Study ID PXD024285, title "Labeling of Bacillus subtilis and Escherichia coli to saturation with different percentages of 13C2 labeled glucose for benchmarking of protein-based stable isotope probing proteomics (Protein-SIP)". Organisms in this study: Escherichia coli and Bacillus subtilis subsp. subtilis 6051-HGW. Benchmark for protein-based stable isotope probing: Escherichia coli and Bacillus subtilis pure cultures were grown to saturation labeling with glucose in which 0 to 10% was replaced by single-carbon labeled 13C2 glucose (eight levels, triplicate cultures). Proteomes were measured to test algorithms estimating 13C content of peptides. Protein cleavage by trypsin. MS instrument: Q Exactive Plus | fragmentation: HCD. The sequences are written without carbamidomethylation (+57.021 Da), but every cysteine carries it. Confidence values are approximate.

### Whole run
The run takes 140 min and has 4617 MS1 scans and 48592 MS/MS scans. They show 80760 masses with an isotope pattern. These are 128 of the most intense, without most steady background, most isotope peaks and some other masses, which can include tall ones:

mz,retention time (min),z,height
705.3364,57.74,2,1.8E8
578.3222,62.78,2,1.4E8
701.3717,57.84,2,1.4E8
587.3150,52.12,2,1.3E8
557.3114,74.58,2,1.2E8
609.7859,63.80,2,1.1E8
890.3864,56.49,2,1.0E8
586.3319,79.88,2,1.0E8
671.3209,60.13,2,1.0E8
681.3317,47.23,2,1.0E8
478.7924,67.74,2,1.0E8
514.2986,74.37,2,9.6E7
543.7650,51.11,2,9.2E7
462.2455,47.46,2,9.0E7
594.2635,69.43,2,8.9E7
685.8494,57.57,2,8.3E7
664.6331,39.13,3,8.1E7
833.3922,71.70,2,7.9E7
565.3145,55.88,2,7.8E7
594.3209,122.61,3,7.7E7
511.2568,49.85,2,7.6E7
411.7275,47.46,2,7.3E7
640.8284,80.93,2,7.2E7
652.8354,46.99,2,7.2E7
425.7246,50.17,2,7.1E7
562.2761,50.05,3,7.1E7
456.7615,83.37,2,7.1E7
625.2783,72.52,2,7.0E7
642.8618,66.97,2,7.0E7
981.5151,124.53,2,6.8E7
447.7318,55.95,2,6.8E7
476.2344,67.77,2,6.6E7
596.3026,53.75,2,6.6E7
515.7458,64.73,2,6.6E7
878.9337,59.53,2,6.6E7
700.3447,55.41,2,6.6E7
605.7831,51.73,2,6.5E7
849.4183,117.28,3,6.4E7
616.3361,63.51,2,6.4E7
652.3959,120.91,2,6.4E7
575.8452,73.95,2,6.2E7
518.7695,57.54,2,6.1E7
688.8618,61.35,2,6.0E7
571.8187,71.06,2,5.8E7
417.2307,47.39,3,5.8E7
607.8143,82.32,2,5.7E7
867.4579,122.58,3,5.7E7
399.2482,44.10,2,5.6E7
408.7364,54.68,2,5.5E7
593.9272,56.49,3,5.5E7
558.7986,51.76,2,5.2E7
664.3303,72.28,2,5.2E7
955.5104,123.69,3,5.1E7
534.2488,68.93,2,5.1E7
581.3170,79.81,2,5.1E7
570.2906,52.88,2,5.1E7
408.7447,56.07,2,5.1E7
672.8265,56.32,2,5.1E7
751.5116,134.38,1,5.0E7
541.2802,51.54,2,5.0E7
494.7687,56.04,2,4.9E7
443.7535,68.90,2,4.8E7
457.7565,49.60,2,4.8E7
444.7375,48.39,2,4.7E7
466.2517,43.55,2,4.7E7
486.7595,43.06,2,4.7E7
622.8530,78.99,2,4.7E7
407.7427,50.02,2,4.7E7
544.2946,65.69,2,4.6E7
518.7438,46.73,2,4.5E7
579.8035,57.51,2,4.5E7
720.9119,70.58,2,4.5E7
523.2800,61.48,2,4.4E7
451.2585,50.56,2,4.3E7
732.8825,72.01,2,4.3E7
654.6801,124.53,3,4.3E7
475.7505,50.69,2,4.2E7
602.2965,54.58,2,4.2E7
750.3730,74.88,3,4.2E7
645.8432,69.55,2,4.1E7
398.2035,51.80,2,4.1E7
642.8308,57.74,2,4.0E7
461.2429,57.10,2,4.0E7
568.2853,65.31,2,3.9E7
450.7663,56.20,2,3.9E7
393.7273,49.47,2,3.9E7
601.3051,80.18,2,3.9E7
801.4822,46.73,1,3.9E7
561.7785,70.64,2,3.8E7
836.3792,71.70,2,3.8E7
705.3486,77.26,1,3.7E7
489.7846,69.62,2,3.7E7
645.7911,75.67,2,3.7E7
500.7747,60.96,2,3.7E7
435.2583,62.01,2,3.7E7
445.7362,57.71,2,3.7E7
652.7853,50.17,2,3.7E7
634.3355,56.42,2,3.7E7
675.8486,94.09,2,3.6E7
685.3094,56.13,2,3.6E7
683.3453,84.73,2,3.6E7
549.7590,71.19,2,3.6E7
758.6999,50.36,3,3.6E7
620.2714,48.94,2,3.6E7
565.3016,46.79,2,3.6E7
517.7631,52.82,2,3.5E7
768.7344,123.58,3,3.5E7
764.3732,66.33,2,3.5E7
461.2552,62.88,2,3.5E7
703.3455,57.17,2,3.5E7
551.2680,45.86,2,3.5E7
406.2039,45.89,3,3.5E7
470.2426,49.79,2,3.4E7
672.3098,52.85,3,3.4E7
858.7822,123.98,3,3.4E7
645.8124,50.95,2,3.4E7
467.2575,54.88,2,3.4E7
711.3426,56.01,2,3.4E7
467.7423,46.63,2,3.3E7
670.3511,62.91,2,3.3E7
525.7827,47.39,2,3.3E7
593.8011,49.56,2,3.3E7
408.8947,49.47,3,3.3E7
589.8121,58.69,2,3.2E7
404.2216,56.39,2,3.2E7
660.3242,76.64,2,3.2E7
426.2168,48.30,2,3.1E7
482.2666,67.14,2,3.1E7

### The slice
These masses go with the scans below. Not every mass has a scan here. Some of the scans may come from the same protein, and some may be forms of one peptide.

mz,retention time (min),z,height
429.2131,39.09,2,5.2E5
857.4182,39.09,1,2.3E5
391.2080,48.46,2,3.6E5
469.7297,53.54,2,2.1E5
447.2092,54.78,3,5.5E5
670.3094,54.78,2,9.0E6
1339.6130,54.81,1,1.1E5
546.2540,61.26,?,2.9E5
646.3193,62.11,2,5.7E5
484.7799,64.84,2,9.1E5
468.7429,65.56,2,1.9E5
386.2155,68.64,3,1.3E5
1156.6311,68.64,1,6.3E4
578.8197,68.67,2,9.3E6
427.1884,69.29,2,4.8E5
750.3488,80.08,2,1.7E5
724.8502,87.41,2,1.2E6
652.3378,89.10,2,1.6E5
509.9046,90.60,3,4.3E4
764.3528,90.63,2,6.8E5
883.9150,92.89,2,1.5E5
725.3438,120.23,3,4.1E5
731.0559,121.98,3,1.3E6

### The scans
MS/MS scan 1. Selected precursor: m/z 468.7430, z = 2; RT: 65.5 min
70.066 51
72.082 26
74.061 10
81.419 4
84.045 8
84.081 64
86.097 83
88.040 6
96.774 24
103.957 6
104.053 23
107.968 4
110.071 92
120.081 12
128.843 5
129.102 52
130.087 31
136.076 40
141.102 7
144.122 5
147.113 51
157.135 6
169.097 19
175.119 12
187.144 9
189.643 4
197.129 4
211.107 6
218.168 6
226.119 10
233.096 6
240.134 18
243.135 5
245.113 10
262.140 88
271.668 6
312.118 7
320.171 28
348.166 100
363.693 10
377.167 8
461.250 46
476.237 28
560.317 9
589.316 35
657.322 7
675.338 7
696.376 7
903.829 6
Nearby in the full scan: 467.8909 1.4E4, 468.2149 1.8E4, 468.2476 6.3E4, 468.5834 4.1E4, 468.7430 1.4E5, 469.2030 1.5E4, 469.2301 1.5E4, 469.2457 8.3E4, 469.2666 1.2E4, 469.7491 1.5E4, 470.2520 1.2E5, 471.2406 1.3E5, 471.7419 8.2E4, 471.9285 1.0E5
Suggested sequence: LN(-17.03)HLVDDK [0.75]
Source protein: DNA-directed RNA polymerase subunit beta (rpoB, P0A8V4), if the peptide is right
Fragment assignments:
| m/z | ion |
|---|---|
| 147.113 | y1 |
| 262.140 | y2 |
| 377.167 | y3 |
| 476.237 | y4 |
| 589.316 | y5 |
| 363.693 | y6++ |
| 211.107 | b2 |
| 348.166 | b3 |
| 461.250 | b4 |
| 560.317 | b5 |
| 675.338 | b6 |
| 129.102 | y1-H2O |
| 130.087 | y1-NH3 |
| 245.113 | y2-NH3 |
| 320.171 | a3 |
| 72.082 | imm(V) |
| 84.081 | imm(K-NH3) |
| 86.097 | imm(L/I) |
| 88.040 | imm(D) |
| 110.071 | imm(H) |

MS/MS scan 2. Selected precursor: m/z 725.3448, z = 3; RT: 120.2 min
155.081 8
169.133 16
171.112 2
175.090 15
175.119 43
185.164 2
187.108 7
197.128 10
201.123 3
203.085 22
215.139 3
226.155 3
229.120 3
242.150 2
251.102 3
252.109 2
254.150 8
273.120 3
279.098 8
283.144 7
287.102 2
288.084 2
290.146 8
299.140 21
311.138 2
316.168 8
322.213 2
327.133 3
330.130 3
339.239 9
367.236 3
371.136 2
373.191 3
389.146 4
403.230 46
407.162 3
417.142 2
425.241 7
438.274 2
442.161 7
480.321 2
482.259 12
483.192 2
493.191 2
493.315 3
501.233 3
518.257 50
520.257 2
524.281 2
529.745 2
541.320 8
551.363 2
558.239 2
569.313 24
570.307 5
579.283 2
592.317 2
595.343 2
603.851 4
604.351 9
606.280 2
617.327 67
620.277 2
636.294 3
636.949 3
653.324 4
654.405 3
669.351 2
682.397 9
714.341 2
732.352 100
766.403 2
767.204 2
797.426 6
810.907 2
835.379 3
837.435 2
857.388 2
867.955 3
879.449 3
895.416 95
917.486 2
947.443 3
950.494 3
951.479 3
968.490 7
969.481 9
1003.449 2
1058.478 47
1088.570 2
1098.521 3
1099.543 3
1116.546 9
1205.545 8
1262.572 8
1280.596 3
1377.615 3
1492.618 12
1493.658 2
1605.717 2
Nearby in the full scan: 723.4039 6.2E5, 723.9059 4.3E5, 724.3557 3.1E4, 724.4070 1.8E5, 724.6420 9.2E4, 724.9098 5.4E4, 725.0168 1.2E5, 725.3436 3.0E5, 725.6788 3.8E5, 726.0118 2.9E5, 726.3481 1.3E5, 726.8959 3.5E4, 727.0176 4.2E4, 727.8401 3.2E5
Suggested sequence: MAIGPVIDN(+0.98)GFYYDVDLDR [0.99]
Source protein: Threonine--tRNA ligase (thrS, Q8XE27)
Fragment assignments:
| m/z | ion |
|---|---|
| 175.119 | y1 |
| 290.146 | y2 |
| 403.230 | y3 |
| 518.257 | y4 |
| 617.327 | y5 |
| 732.352 | y6 |
| 895.416 | y7 |
| 1058.478 | y8 |
| 529.745 | y8++ |
| 1205.545 | y9 |
| 1262.572 | y10 |
| 1377.615 | y11 |
| 1492.618 | y12 |
| 1605.717 | y13 |
| 203.085 | b2 |
| 316.168 | b3 |
| 373.191 | b4 |
| 569.313 | b6 |
| 682.397 | b7 |
| 797.426 | b8 |
| 969.481 | b10 |
| 1116.546 | b11 |
| 273.120 | y2-NH3 |
| 501.233 | y4-NH3 |
| 714.341 | y6-H2O |
| 1098.521 | b11-H2O |
| 175.090 | a2 |
| 541.320 | a6 |
| 654.405 | a7 |
| 155.081 | internal GP |
| 169.133 | internal PV-CO |
| 171.112 | internal IG |
| 197.128 | internal PV |
| 201.123 | internal ID-CO |
| 229.120 | internal ID |
| 242.150 | internal AIG |
| 251.102 | internal YD-CO |
| 254.150 | internal GPV |
| 279.098 | internal YD |
| 283.144 | internal FY-CO |
| 288.084 | internal DN(+0.98)G |
| 299.140 | internal YY-CO |
| 311.138 | internal FY |
| 327.133 | internal YY |
| 330.130 | internal DVD |
| 367.236 | internal IGPV |
| 425.241 | internal PVID |
| 442.161 | internal YYD |
| 483.192 | internal N(+0.98)GFY |
| 493.191 | internal YDVD |

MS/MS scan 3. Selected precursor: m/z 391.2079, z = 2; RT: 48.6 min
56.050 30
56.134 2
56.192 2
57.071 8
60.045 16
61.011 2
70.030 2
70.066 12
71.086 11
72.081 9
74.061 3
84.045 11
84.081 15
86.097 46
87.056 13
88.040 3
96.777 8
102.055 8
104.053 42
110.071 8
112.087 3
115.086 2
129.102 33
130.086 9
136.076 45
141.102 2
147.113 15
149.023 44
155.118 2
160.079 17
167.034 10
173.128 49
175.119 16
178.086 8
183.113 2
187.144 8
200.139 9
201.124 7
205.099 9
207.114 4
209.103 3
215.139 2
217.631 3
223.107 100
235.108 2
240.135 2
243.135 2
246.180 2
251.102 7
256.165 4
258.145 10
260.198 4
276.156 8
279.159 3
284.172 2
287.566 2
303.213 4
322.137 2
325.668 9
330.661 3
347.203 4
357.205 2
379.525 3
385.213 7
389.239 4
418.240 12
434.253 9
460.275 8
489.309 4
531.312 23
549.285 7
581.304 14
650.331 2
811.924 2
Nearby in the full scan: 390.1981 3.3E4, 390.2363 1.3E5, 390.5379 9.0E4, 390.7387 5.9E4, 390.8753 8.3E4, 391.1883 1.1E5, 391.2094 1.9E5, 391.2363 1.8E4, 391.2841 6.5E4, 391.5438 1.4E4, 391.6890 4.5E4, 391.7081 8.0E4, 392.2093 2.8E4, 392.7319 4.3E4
Suggested sequence: SYAALEK [0.99]
Source protein: Antitoxin RelB (relB, P0C079)
Fragment assignments:
| m/z | ion |
|---|---|
| 147.113 | y1 |
| 276.156 | y2 |
| 389.239 | y3 |
| 460.275 | y4 |
| 531.312 | y5 |
| 251.102 | b2 |
| 322.137 | b3 |
| 129.102 | y1-H2O |
| 130.086 | y1-NH3 |
| 258.145 | y2-H2O |
| 60.045 | a1 |
| 223.107 | a2 |
| 256.165 | internal AAL |
| 84.045 | imm(E-H2O) |
| 84.081 | imm(K-NH3) |
| 86.097 | imm(L/I) |
| 102.055 | imm(E) |
| 136.076 | imm(Y) |

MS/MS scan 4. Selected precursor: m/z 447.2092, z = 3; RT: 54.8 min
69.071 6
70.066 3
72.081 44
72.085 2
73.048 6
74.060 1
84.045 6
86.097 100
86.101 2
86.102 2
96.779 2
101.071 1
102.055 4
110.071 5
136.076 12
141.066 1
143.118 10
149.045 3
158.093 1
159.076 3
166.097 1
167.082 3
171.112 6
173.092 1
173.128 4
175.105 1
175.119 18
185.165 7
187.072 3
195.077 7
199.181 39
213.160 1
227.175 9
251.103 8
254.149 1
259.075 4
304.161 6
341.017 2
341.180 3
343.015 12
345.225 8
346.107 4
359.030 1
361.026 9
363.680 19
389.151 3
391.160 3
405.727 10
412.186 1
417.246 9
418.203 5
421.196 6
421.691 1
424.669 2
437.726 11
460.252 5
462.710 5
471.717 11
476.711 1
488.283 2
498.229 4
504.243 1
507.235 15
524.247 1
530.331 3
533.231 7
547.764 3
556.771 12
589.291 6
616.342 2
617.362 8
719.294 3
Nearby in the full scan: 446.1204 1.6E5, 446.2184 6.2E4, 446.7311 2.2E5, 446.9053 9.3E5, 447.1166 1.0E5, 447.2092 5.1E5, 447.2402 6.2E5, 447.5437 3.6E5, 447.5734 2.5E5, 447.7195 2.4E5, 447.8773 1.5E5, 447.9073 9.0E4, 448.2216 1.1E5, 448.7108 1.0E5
Suggested sequence: LSASYVGEDNER [0.90]
Source protein: Threonine--tRNA ligase (thrS, Q8XE27)
Fragment assignments:
| m/z | ion |
|---|---|
| 175.119 | y1 |
| 304.161 | y2 |
| 418.203 | y3 |
| 533.231 | y4 |
| 719.294 | y6 |
| 158.093 | y1-NH3 |
| 254.149 | b3-H2O |
| 341.180 | b4-H2O |
| 504.243 | b5-H2O |
| 173.128 | a2 |
| 72.081 | imm(V) |
| 84.045 | imm(E-H2O) |
| 86.097 | imm(L/I) |
| 102.055 | imm(E) |
| 136.076 | imm(Y) |

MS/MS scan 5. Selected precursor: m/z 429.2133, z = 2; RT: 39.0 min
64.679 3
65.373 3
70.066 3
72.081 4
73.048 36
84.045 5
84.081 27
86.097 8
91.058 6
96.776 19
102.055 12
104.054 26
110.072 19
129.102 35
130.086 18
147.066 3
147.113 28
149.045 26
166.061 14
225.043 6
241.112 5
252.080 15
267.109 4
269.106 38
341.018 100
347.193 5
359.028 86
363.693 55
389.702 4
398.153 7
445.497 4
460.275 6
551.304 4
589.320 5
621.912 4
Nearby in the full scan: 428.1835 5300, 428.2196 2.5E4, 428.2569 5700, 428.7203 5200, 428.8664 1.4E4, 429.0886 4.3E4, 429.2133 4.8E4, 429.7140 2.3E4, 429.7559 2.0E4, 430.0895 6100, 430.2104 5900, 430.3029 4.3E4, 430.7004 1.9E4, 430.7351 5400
Suggested sequence: MHELAEK [0.99]
Source protein: Threonine--tRNA ligase (thrS, Q8XE27)
Fragment assignments:
| m/z | ion |
|---|---|
| 147.113 | y1 |
| 347.193 | y3 |
| 460.275 | y4 |
| 589.320 | y5 |
| 363.693 | y6++ |
| 269.106 | b2 |
| 398.153 | b3 |
| 129.102 | y1-H2O |
| 130.086 | y1-NH3 |
| 241.112 | a2 |
| 84.045 | imm(E-H2O) |
| 84.081 | imm(K-NH3) |
| 86.097 | imm(L/I) |
| 102.055 | imm(E) |
| 104.054 | imm(M) |
| 110.072 | imm(H) |

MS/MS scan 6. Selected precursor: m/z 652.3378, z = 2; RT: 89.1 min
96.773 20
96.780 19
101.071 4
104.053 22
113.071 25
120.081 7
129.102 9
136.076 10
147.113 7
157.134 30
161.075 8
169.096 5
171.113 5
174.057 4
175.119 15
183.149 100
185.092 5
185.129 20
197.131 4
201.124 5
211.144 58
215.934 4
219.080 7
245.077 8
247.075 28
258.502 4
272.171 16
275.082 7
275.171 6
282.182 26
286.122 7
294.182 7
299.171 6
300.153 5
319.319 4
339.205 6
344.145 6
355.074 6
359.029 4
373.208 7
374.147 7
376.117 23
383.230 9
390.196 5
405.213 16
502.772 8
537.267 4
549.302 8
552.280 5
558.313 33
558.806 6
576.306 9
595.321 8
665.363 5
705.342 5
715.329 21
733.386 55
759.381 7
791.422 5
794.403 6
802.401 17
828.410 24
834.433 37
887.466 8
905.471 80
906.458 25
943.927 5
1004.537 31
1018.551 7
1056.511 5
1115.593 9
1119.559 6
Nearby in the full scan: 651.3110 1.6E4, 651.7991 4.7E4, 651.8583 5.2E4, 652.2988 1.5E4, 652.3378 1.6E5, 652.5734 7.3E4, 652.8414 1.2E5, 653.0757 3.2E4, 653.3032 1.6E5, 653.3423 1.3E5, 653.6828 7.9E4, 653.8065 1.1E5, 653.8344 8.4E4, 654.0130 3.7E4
Suggested sequence: GMPIATPVFDGAK [0.99]
Source protein: DNA-directed RNA polymerase subunit beta (rpoB, P0A8V4)
Fragment assignments:
| m/z | ion |
|---|---|
| 147.113 | y1 |
| 275.171 | y3 |
| 390.196 | y4 |
| 537.267 | y5 |
| 733.386 | y7 |
| 834.433 | y8 |
| 905.471 | y9 |
| 1018.551 | y10 |
| 1115.593 | y11 |
| 558.313 | y11++ |
| 286.122 | b3 |
| 129.102 | y1-H2O |
| 201.124 | y2-NH3 |
| 887.466 | y9-H2O |
| 549.302 | y11-H2O++ |
| 161.075 | a2 |
| 282.182 | internal PIA |
| 383.230 | internal PIAT |
| 104.053 | imm(M) |
| 120.081 | imm(F) |

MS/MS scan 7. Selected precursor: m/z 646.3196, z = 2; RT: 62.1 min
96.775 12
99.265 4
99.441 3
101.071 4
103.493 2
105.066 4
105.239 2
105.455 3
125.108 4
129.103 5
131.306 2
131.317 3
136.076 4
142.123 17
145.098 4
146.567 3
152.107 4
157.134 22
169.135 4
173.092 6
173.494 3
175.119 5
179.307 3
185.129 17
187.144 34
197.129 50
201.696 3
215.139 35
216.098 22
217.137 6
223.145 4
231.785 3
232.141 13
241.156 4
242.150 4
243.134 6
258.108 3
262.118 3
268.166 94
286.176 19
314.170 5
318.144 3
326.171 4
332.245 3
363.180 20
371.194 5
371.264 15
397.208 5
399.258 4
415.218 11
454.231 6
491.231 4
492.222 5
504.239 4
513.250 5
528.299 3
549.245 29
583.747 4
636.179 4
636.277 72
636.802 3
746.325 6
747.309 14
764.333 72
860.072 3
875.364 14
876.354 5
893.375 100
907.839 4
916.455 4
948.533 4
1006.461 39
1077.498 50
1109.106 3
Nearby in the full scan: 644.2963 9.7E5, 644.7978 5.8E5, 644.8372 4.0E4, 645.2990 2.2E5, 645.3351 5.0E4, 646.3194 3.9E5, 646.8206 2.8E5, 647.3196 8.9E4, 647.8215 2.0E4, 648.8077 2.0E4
Suggested sequence: LTALEQSGEMGR [0.99]
Source protein: Protein TraW (traW, P18472)
Fragment assignments:
| m/z | ion |
|---|---|
| 175.119 | y1 |
| 232.141 | y2 |
| 363.180 | y3 |
| 492.222 | y4 |
| 549.245 | y5 |
| 636.277 | y6 |
| 764.333 | y7 |
| 893.375 | y8 |
| 1006.461 | y9 |
| 1077.498 | y10 |
| 215.139 | b2 |
| 286.176 | b3 |
| 399.258 | b4 |
| 528.299 | b5 |
| 746.325 | y7-H2O |
| 747.309 | y7-NH3 |
| 875.364 | y8-H2O |
| 876.354 | y8-NH3 |
| 197.129 | b2-H2O |
| 268.166 | b3-H2O |
| 187.144 | a2 |
| 371.264 | a4 |
| 145.098 | internal TA-CO |
| 157.134 | internal AL-CO |
| 173.092 | internal TA |
| 185.129 | internal AL |
| 216.098 | internal QS |
| 243.134 | internal LE |
| 258.108 | internal EQ |
| 314.170 | internal ALE |
| 371.194 | internal LEQ |
| 415.218 | internal TALE |
| 101.071 | imm(Q) |

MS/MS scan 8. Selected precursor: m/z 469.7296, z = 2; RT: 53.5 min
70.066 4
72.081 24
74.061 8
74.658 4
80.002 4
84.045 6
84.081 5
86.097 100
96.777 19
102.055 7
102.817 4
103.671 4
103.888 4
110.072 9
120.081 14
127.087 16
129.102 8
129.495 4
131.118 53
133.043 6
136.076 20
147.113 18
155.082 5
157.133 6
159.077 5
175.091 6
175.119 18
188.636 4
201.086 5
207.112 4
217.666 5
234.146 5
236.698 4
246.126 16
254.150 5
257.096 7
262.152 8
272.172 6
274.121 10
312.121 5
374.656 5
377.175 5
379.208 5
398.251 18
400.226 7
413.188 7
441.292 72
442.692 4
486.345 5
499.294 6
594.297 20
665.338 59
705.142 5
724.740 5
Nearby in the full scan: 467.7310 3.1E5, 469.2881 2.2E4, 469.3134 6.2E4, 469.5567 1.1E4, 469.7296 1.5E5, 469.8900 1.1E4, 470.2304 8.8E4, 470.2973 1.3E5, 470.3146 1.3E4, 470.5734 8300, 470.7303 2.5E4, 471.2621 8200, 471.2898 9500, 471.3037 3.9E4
Suggested sequence: LCANTGFR [0.99]
Source protein: tRNA (cytidine(34)-2'-O)-methyltransferase (trmL, P0AGJ7)
Fragment assignments:
| m/z | ion |
|---|---|
| 175.119 | y1 |
| 379.208 | y3 |
| 594.297 | y5 |
| 665.338 | y6 |
| 413.188 | y7++ |
| 274.121 | b2 |
| 246.126 | a2 |
| 74.061 | imm(T) |
| 86.097 | imm(L/I) |
| 120.081 | imm(F) |
| 133.043 | imm(C(cam)) |

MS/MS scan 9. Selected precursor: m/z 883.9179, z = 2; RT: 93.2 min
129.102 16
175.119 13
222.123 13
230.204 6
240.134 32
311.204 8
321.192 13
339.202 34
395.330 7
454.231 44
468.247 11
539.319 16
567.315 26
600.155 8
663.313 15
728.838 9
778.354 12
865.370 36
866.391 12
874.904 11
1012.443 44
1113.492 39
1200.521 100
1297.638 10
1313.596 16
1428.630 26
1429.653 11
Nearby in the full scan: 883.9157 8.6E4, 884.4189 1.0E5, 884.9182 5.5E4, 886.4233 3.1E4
Suggested sequence: (-17.03)-QKVDLSTFSDEEVMR [0.99]
Source protein: DNA-directed RNA polymerase subunit beta (rpoB, P0A8V4)
Fragment assignments:
| m/z | ion |
|---|---|
| 175.119 | y1 |
| 663.313 | y5 |
| 865.370 | y7 |
| 1012.443 | y8 |
| 1113.492 | y9 |
| 1200.521 | y10 |
| 1313.596 | y11 |
| 1428.630 | y12 |
| 240.134 | b2 |
| 339.202 | b3 |
| 454.231 | b4 |
| 567.315 | b5 |
| 222.123 | b2-H2O |
| 321.192 | b3-H2O |
| 311.204 | a3 |
| 539.319 | a5 |
| 874.904 | parent-H2O++ |

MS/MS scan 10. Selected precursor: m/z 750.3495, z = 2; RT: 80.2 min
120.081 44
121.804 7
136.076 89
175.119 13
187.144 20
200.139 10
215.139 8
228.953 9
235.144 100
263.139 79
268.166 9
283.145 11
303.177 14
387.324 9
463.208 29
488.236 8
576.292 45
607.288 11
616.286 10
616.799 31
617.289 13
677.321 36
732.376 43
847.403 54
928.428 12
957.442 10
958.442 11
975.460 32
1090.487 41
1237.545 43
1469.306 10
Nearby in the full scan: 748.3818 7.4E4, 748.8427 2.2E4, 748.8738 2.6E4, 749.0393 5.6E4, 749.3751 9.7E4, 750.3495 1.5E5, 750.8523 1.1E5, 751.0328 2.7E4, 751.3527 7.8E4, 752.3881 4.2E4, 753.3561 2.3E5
Suggested sequence: VYFDQN(+0.98)GVLCQR [0.99]
Source protein: Protein TraW (traW, P18472)
Fragment assignments:
| m/z | ion |
|---|---|
| 175.119 | y1 |
| 303.177 | y2 |
| 463.208 | y3 |
| 576.292 | y4 |
| 732.376 | y6 |
| 847.403 | y7 |
| 975.460 | y8 |
| 488.236 | y8++ |
| 1090.487 | y9 |
| 1237.545 | y10 |
| 263.139 | b2 |
| 958.442 | y8-NH3 |
| 235.144 | a2 |
| 120.081 | imm(F) |
| 136.076 | imm(Y) |

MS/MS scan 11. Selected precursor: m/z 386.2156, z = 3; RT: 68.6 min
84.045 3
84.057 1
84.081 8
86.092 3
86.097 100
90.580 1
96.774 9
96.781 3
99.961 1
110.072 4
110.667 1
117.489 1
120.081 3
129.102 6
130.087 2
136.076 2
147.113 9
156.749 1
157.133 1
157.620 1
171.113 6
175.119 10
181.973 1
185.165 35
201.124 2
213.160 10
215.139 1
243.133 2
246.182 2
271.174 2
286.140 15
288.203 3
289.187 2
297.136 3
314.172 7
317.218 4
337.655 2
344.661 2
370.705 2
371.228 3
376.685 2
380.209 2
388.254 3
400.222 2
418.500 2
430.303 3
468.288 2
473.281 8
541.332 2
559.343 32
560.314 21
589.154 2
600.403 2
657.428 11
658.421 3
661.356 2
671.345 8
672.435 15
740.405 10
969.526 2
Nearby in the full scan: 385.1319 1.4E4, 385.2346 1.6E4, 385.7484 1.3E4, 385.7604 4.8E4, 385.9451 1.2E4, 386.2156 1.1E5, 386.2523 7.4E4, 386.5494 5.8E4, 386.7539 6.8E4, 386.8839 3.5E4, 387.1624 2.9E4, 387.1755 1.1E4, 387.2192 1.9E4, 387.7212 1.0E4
Suggested sequence: LGDLPTSGQIR [0.99]
Source protein: DNA-directed RNA polymerase subunit beta (rpoB, P0A8V4)
Fragment assignments:
| m/z | ion |
|---|---|
| 175.119 | y1 |
| 288.203 | y2 |
| 473.281 | y4 |
| 560.314 | y5 |
| 661.356 | y6 |
| 171.113 | b2 |
| 286.140 | b3 |
| 271.174 | y2-NH3 |
| 740.405 | y7-H2O |
| 370.705 | y7-H2O++ |
| 380.209 | parent-H2O+++ |
| 84.045 | imm(Q-NH3) |
| 86.097 | imm(L/I) |

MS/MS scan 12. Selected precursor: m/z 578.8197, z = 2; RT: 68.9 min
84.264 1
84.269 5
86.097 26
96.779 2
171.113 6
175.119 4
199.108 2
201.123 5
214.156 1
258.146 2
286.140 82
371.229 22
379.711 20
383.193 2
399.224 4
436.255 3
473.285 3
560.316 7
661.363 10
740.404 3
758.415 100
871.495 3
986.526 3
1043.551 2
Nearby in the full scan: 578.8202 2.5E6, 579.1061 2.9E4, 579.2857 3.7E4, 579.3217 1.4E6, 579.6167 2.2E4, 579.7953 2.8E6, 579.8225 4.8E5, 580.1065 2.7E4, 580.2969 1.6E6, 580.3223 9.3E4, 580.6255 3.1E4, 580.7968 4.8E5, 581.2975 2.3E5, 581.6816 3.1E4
Same neutral mass as scan 11, at another charge and at about the same time. Shared peaks include scan 11's b2, b3, y1, y4, y5 and y6.
Suggested sequence: LGDLPTSGQIR [0.99]
Source protein: DNA-directed RNA polymerase subunit beta (rpoB, P0A8V4)
Fragment assignments:
| m/z | ion |
|---|---|
| 175.119 | y1 |
| 473.285 | y4 |
| 560.316 | y5 |
| 661.363 | y6 |
| 758.415 | y7 |
| 379.711 | y7++ |
| 871.495 | y8 |
| 436.255 | y8++ |
| 986.526 | y9 |
| 1043.551 | y10 |
| 171.113 | b2 |
| 286.140 | b3 |
| 399.224 | b4 |
| 740.404 | y7-H2O |
| 258.146 | a3 |
| 371.229 | a4 |
| 199.108 | internal PT |
| 383.193 | internal GDLP |
| 86.097 | imm(L/I) |

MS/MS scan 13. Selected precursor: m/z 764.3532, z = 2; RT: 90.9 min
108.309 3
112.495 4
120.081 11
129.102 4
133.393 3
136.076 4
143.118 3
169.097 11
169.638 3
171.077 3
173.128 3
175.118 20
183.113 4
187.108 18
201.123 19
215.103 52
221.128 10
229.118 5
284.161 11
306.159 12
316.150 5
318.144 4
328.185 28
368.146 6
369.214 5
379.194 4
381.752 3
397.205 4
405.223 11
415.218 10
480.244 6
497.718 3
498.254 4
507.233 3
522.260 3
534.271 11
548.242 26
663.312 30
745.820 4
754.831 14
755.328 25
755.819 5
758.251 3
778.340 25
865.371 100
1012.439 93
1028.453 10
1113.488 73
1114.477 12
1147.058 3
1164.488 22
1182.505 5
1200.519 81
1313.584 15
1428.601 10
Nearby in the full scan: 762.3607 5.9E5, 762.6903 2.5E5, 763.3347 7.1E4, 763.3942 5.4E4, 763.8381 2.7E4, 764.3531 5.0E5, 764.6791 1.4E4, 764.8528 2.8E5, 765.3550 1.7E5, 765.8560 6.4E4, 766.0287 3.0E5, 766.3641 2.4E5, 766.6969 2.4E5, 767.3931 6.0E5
Against scan 9, this peptide measures about 239.13 Da lighter. The peaks in common include scan 9's y1, y5, y7, y8, y9 and y10. Moved by the same mass: that scan's b4 to 215.103 (b2 here), b5 to 328.185 (b3 here).
Suggested sequence: VDLSTFSDEEVMR [0.99]
Source protein: DNA-directed RNA polymerase subunit beta (rpoB, P0A8V4)
Fragment assignments:
| m/z | ion |
|---|---|
| 175.118 | y1 |
| 306.159 | y2 |
| 405.223 | y3 |
| 534.271 | y4 |
| 663.312 | y5 |
| 778.340 | y6 |
| 865.371 | y7 |
| 1012.439 | y8 |
| 1113.488 | y9 |
| 1200.519 | y10 |
| 215.103 | b2 |
| 328.185 | b3 |
| 415.218 | b4 |
| 497.718 | y8-H2O++ |
| 548.242 | y9-H2O++ |
| 1182.505 | y10-H2O |
| 397.205 | b4-H2O |
| 498.254 | b5-H2O |
| 187.108 | a2 |
| 173.128 | internal LS-CO |
| 183.113 | internal LS-H2O |
| 201.123 | internal LS |
| 229.118 | internal DL |
| 316.150 | internal DLS |
| 120.081 | imm(F) |

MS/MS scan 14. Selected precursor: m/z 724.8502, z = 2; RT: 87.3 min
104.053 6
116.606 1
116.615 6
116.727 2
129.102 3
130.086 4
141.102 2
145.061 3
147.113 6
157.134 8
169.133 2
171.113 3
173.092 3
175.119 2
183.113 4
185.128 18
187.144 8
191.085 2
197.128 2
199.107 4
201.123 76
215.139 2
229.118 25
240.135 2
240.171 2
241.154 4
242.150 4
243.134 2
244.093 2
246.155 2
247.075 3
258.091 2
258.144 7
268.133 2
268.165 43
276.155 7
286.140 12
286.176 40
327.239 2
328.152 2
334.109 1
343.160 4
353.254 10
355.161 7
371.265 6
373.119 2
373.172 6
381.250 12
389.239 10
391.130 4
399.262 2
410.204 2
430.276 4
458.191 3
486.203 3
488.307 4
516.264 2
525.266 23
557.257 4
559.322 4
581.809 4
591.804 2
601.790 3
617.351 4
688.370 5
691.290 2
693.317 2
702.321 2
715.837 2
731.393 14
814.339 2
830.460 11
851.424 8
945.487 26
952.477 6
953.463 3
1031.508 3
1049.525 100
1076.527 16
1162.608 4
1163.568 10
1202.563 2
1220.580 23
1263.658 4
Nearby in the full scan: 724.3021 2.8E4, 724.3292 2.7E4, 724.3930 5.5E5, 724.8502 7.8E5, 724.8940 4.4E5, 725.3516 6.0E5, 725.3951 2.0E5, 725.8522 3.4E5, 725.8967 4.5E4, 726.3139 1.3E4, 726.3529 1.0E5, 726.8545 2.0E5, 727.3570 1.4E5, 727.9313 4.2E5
Suggested sequence: DLGSMDVNEVIEK [0.99]
Source protein: Threonine--tRNA ligase (thrS, Q8XE27)
Fragment assignments:
| m/z | ion |
|---|---|
| 147.113 | y1 |
| 276.155 | y2 |
| 389.239 | y3 |
| 488.307 | y4 |
| 617.351 | y5 |
| 731.393 | y6 |
| 830.460 | y7 |
| 945.487 | y8 |
| 1076.527 | y9 |
| 1163.568 | y10 |
| 1220.580 | y11 |
| 229.118 | b2 |
| 286.140 | b3 |
| 373.172 | b4 |
| 129.102 | y1-H2O |
| 130.086 | y1-NH3 |
| 1202.563 | y11-H2O |
| 601.790 | y11-H2O++ |
| 355.161 | b4-H2O |
| 486.203 | b5-H2O |
| 814.339 | b8-H2O |
| 201.123 | a2 |
| 258.144 | a3 |
| 145.061 | internal GS |
| 171.113 | internal LG |
| 215.139 | internal IE-CO |
| 243.134 | internal IE |
| 244.093 | internal NE |
| 247.075 | internal MD |
| 334.109 | internal SMD |
| 343.160 | internal VNE |
| 391.130 | internal GSMD |
| 458.191 | internal DVNE |
| 104.053 | imm(M) |
Likely co-fragmented peptide: LATLPTYEEAIAR (2+), giving y1 175.119, b2 185.128, y2 246.155, b3 286.176, b4 399.262, y4 430.276, y5 559.322, y7 851.424, y8 952.477, y9 1049.525, y10 1162.608, y11 1263.658

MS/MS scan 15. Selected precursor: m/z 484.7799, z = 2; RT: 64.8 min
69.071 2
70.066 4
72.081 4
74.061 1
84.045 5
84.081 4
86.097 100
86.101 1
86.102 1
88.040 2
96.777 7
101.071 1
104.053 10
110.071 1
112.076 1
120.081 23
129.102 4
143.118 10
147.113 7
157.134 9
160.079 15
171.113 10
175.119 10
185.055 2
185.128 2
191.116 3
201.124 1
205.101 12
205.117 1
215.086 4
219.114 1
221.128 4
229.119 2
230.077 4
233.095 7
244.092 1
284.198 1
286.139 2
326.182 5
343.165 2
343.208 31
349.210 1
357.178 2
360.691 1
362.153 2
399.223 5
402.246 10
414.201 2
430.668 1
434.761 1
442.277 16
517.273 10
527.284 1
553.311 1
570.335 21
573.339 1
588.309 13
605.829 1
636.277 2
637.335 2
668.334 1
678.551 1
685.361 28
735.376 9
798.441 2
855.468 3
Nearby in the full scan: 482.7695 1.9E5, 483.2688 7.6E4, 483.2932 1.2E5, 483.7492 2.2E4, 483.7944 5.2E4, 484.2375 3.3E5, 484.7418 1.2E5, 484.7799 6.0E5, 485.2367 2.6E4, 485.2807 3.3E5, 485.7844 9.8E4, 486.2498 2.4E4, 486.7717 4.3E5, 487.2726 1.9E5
Suggested sequence: LGIDQVPAR [0.99]
Source protein: Protein TraW (traW, P18472)
Fragment assignments:
| m/z | ion |
|---|---|
| 175.119 | y1 |
| 343.208 | y3 |
| 442.277 | y4 |
| 570.335 | y5 |
| 685.361 | y6 |
| 798.441 | y7 |
| 855.468 | y8 |
| 171.113 | b2 |
| 284.198 | b3 |
| 399.223 | b4 |
| 527.284 | b5 |
| 326.182 | y3-NH3 |
| 553.311 | y5-NH3 |
| 668.334 | y6-NH3 |
| 143.118 | a2 |
| 201.124 | internal ID-CO |
| 229.119 | internal ID |
| 244.092 | internal DQ |
| 286.139 | internal GID |
| 357.178 | internal IDQ |
| 414.201 | internal GIDQ |
| 70.066 | imm(P) |
| 72.081 | imm(V) |
| 84.045 | imm(Q-NH3) |
| 86.097 | imm(L/I) |
| 88.040 | imm(D) |
| 101.071 | imm(Q) |

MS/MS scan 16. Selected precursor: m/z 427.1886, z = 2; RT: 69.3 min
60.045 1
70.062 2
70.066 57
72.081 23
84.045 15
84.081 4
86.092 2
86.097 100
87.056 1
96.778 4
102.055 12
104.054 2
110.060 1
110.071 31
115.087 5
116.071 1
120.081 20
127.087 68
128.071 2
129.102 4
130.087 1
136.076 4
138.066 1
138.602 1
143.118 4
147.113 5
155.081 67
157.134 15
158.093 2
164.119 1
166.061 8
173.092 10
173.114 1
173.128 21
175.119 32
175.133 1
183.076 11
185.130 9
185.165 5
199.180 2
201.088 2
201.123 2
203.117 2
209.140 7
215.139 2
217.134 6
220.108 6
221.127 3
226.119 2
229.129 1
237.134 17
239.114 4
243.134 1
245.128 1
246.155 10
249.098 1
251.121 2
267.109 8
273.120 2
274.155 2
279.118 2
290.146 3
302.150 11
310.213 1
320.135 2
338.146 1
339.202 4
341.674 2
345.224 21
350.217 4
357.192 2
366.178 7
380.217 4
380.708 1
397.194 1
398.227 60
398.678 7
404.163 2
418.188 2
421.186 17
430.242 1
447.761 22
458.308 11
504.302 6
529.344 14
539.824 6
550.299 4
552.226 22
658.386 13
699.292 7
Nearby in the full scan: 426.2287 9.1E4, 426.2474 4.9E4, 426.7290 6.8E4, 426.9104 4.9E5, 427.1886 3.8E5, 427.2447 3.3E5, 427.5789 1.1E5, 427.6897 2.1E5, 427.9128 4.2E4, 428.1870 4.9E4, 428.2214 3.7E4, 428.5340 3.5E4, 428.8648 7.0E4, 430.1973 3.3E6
Suggested sequence: GPFMMDR [0.99]
Source protein: Threonine--tRNA ligase (thrS, Q8XE27)
Fragment assignments:
| m/z | ion |
|---|---|
| 175.119 | y1 |
| 290.146 | y2 |
| 421.186 | y3 |
| 552.226 | y4 |
| 699.292 | y5 |
| 398.678 | y6++ |
| 155.081 | b2 |
| 302.150 | b3 |
| 158.093 | y1-NH3 |
| 273.120 | y2-NH3 |
| 404.163 | y3-NH3 |
| 127.087 | a2 |
| 274.155 | a3 |
| 70.066 | imm(P) |
| 104.054 | imm(M) |
| 120.081 | imm(F) |
Likely co-fragmented peptide: EAALVHEALVAR (3+), giving b2 201.088, y2 246.155, y3 345.224, y4 458.308, y5 529.344, y6 658.386

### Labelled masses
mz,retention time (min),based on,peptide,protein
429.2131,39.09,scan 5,MHELAEK,thrS
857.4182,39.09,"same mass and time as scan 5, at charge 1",MHELAEK,thrS
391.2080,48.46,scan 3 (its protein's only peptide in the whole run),SYAALEK,relB (rests on one peptide)
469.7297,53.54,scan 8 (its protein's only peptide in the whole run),LCANTGFR,trmL (rests on one peptide)
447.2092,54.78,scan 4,LSASYVGEDNER,thrS
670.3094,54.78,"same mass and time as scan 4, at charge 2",LSASYVGEDNER,thrS
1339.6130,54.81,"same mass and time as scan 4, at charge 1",LSASYVGEDNER,thrS
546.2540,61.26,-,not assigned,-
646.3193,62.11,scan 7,LTALEQSGEMGR,traW
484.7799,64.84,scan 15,LGIDQVPAR,traW
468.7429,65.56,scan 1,LN(-17.03)HLVDDK (uncertain),"rpoB, if the peptide is right"
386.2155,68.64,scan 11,LGDLPTSGQIR,rpoB
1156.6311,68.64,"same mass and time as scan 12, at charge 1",LGDLPTSGQIR,rpoB
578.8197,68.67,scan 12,LGDLPTSGQIR,rpoB
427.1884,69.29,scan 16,GPFMMDR,thrS
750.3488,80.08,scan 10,VYFDQN(+0.98)GVLCQR,traW
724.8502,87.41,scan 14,DLGSMDVNEVIEK,thrS
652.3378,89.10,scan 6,GMPIATPVFDGAK,rpoB
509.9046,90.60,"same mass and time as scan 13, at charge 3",VDLSTFSDEEVMR,rpoB
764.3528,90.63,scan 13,VDLSTFSDEEVMR,rpoB
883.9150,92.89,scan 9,(-17.03)-QKVDLSTFSDEEVMR,rpoB
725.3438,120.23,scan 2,MAIGPVIDN(+0.98)GFYYDVDLDR,thrS
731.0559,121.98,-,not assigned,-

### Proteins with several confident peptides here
- Scans 2, 4, 5, 14 and 16: 5 peptides of Threonine--tRNA ligase (thrS, Q8XE27). These scans cover residues 92-110, 124-130, 295-301, 493-504 and 615-627 of its 642 residues.
- Scans 6, 9, 11, 12 and 13: 4 peptides of DNA-directed RNA polymerase subunit beta (rpoB, P0A8V4). These scans cover residues 1157-1171, 1179-1191 and 1201-1211 of its 1342 residues. Scan 1 may belong here too.
- Scans 7, 10 and 15: 3 peptides of Protein TraW (traW, P18472). These scans cover residues 43-54 and 168-188 of its 210 residues.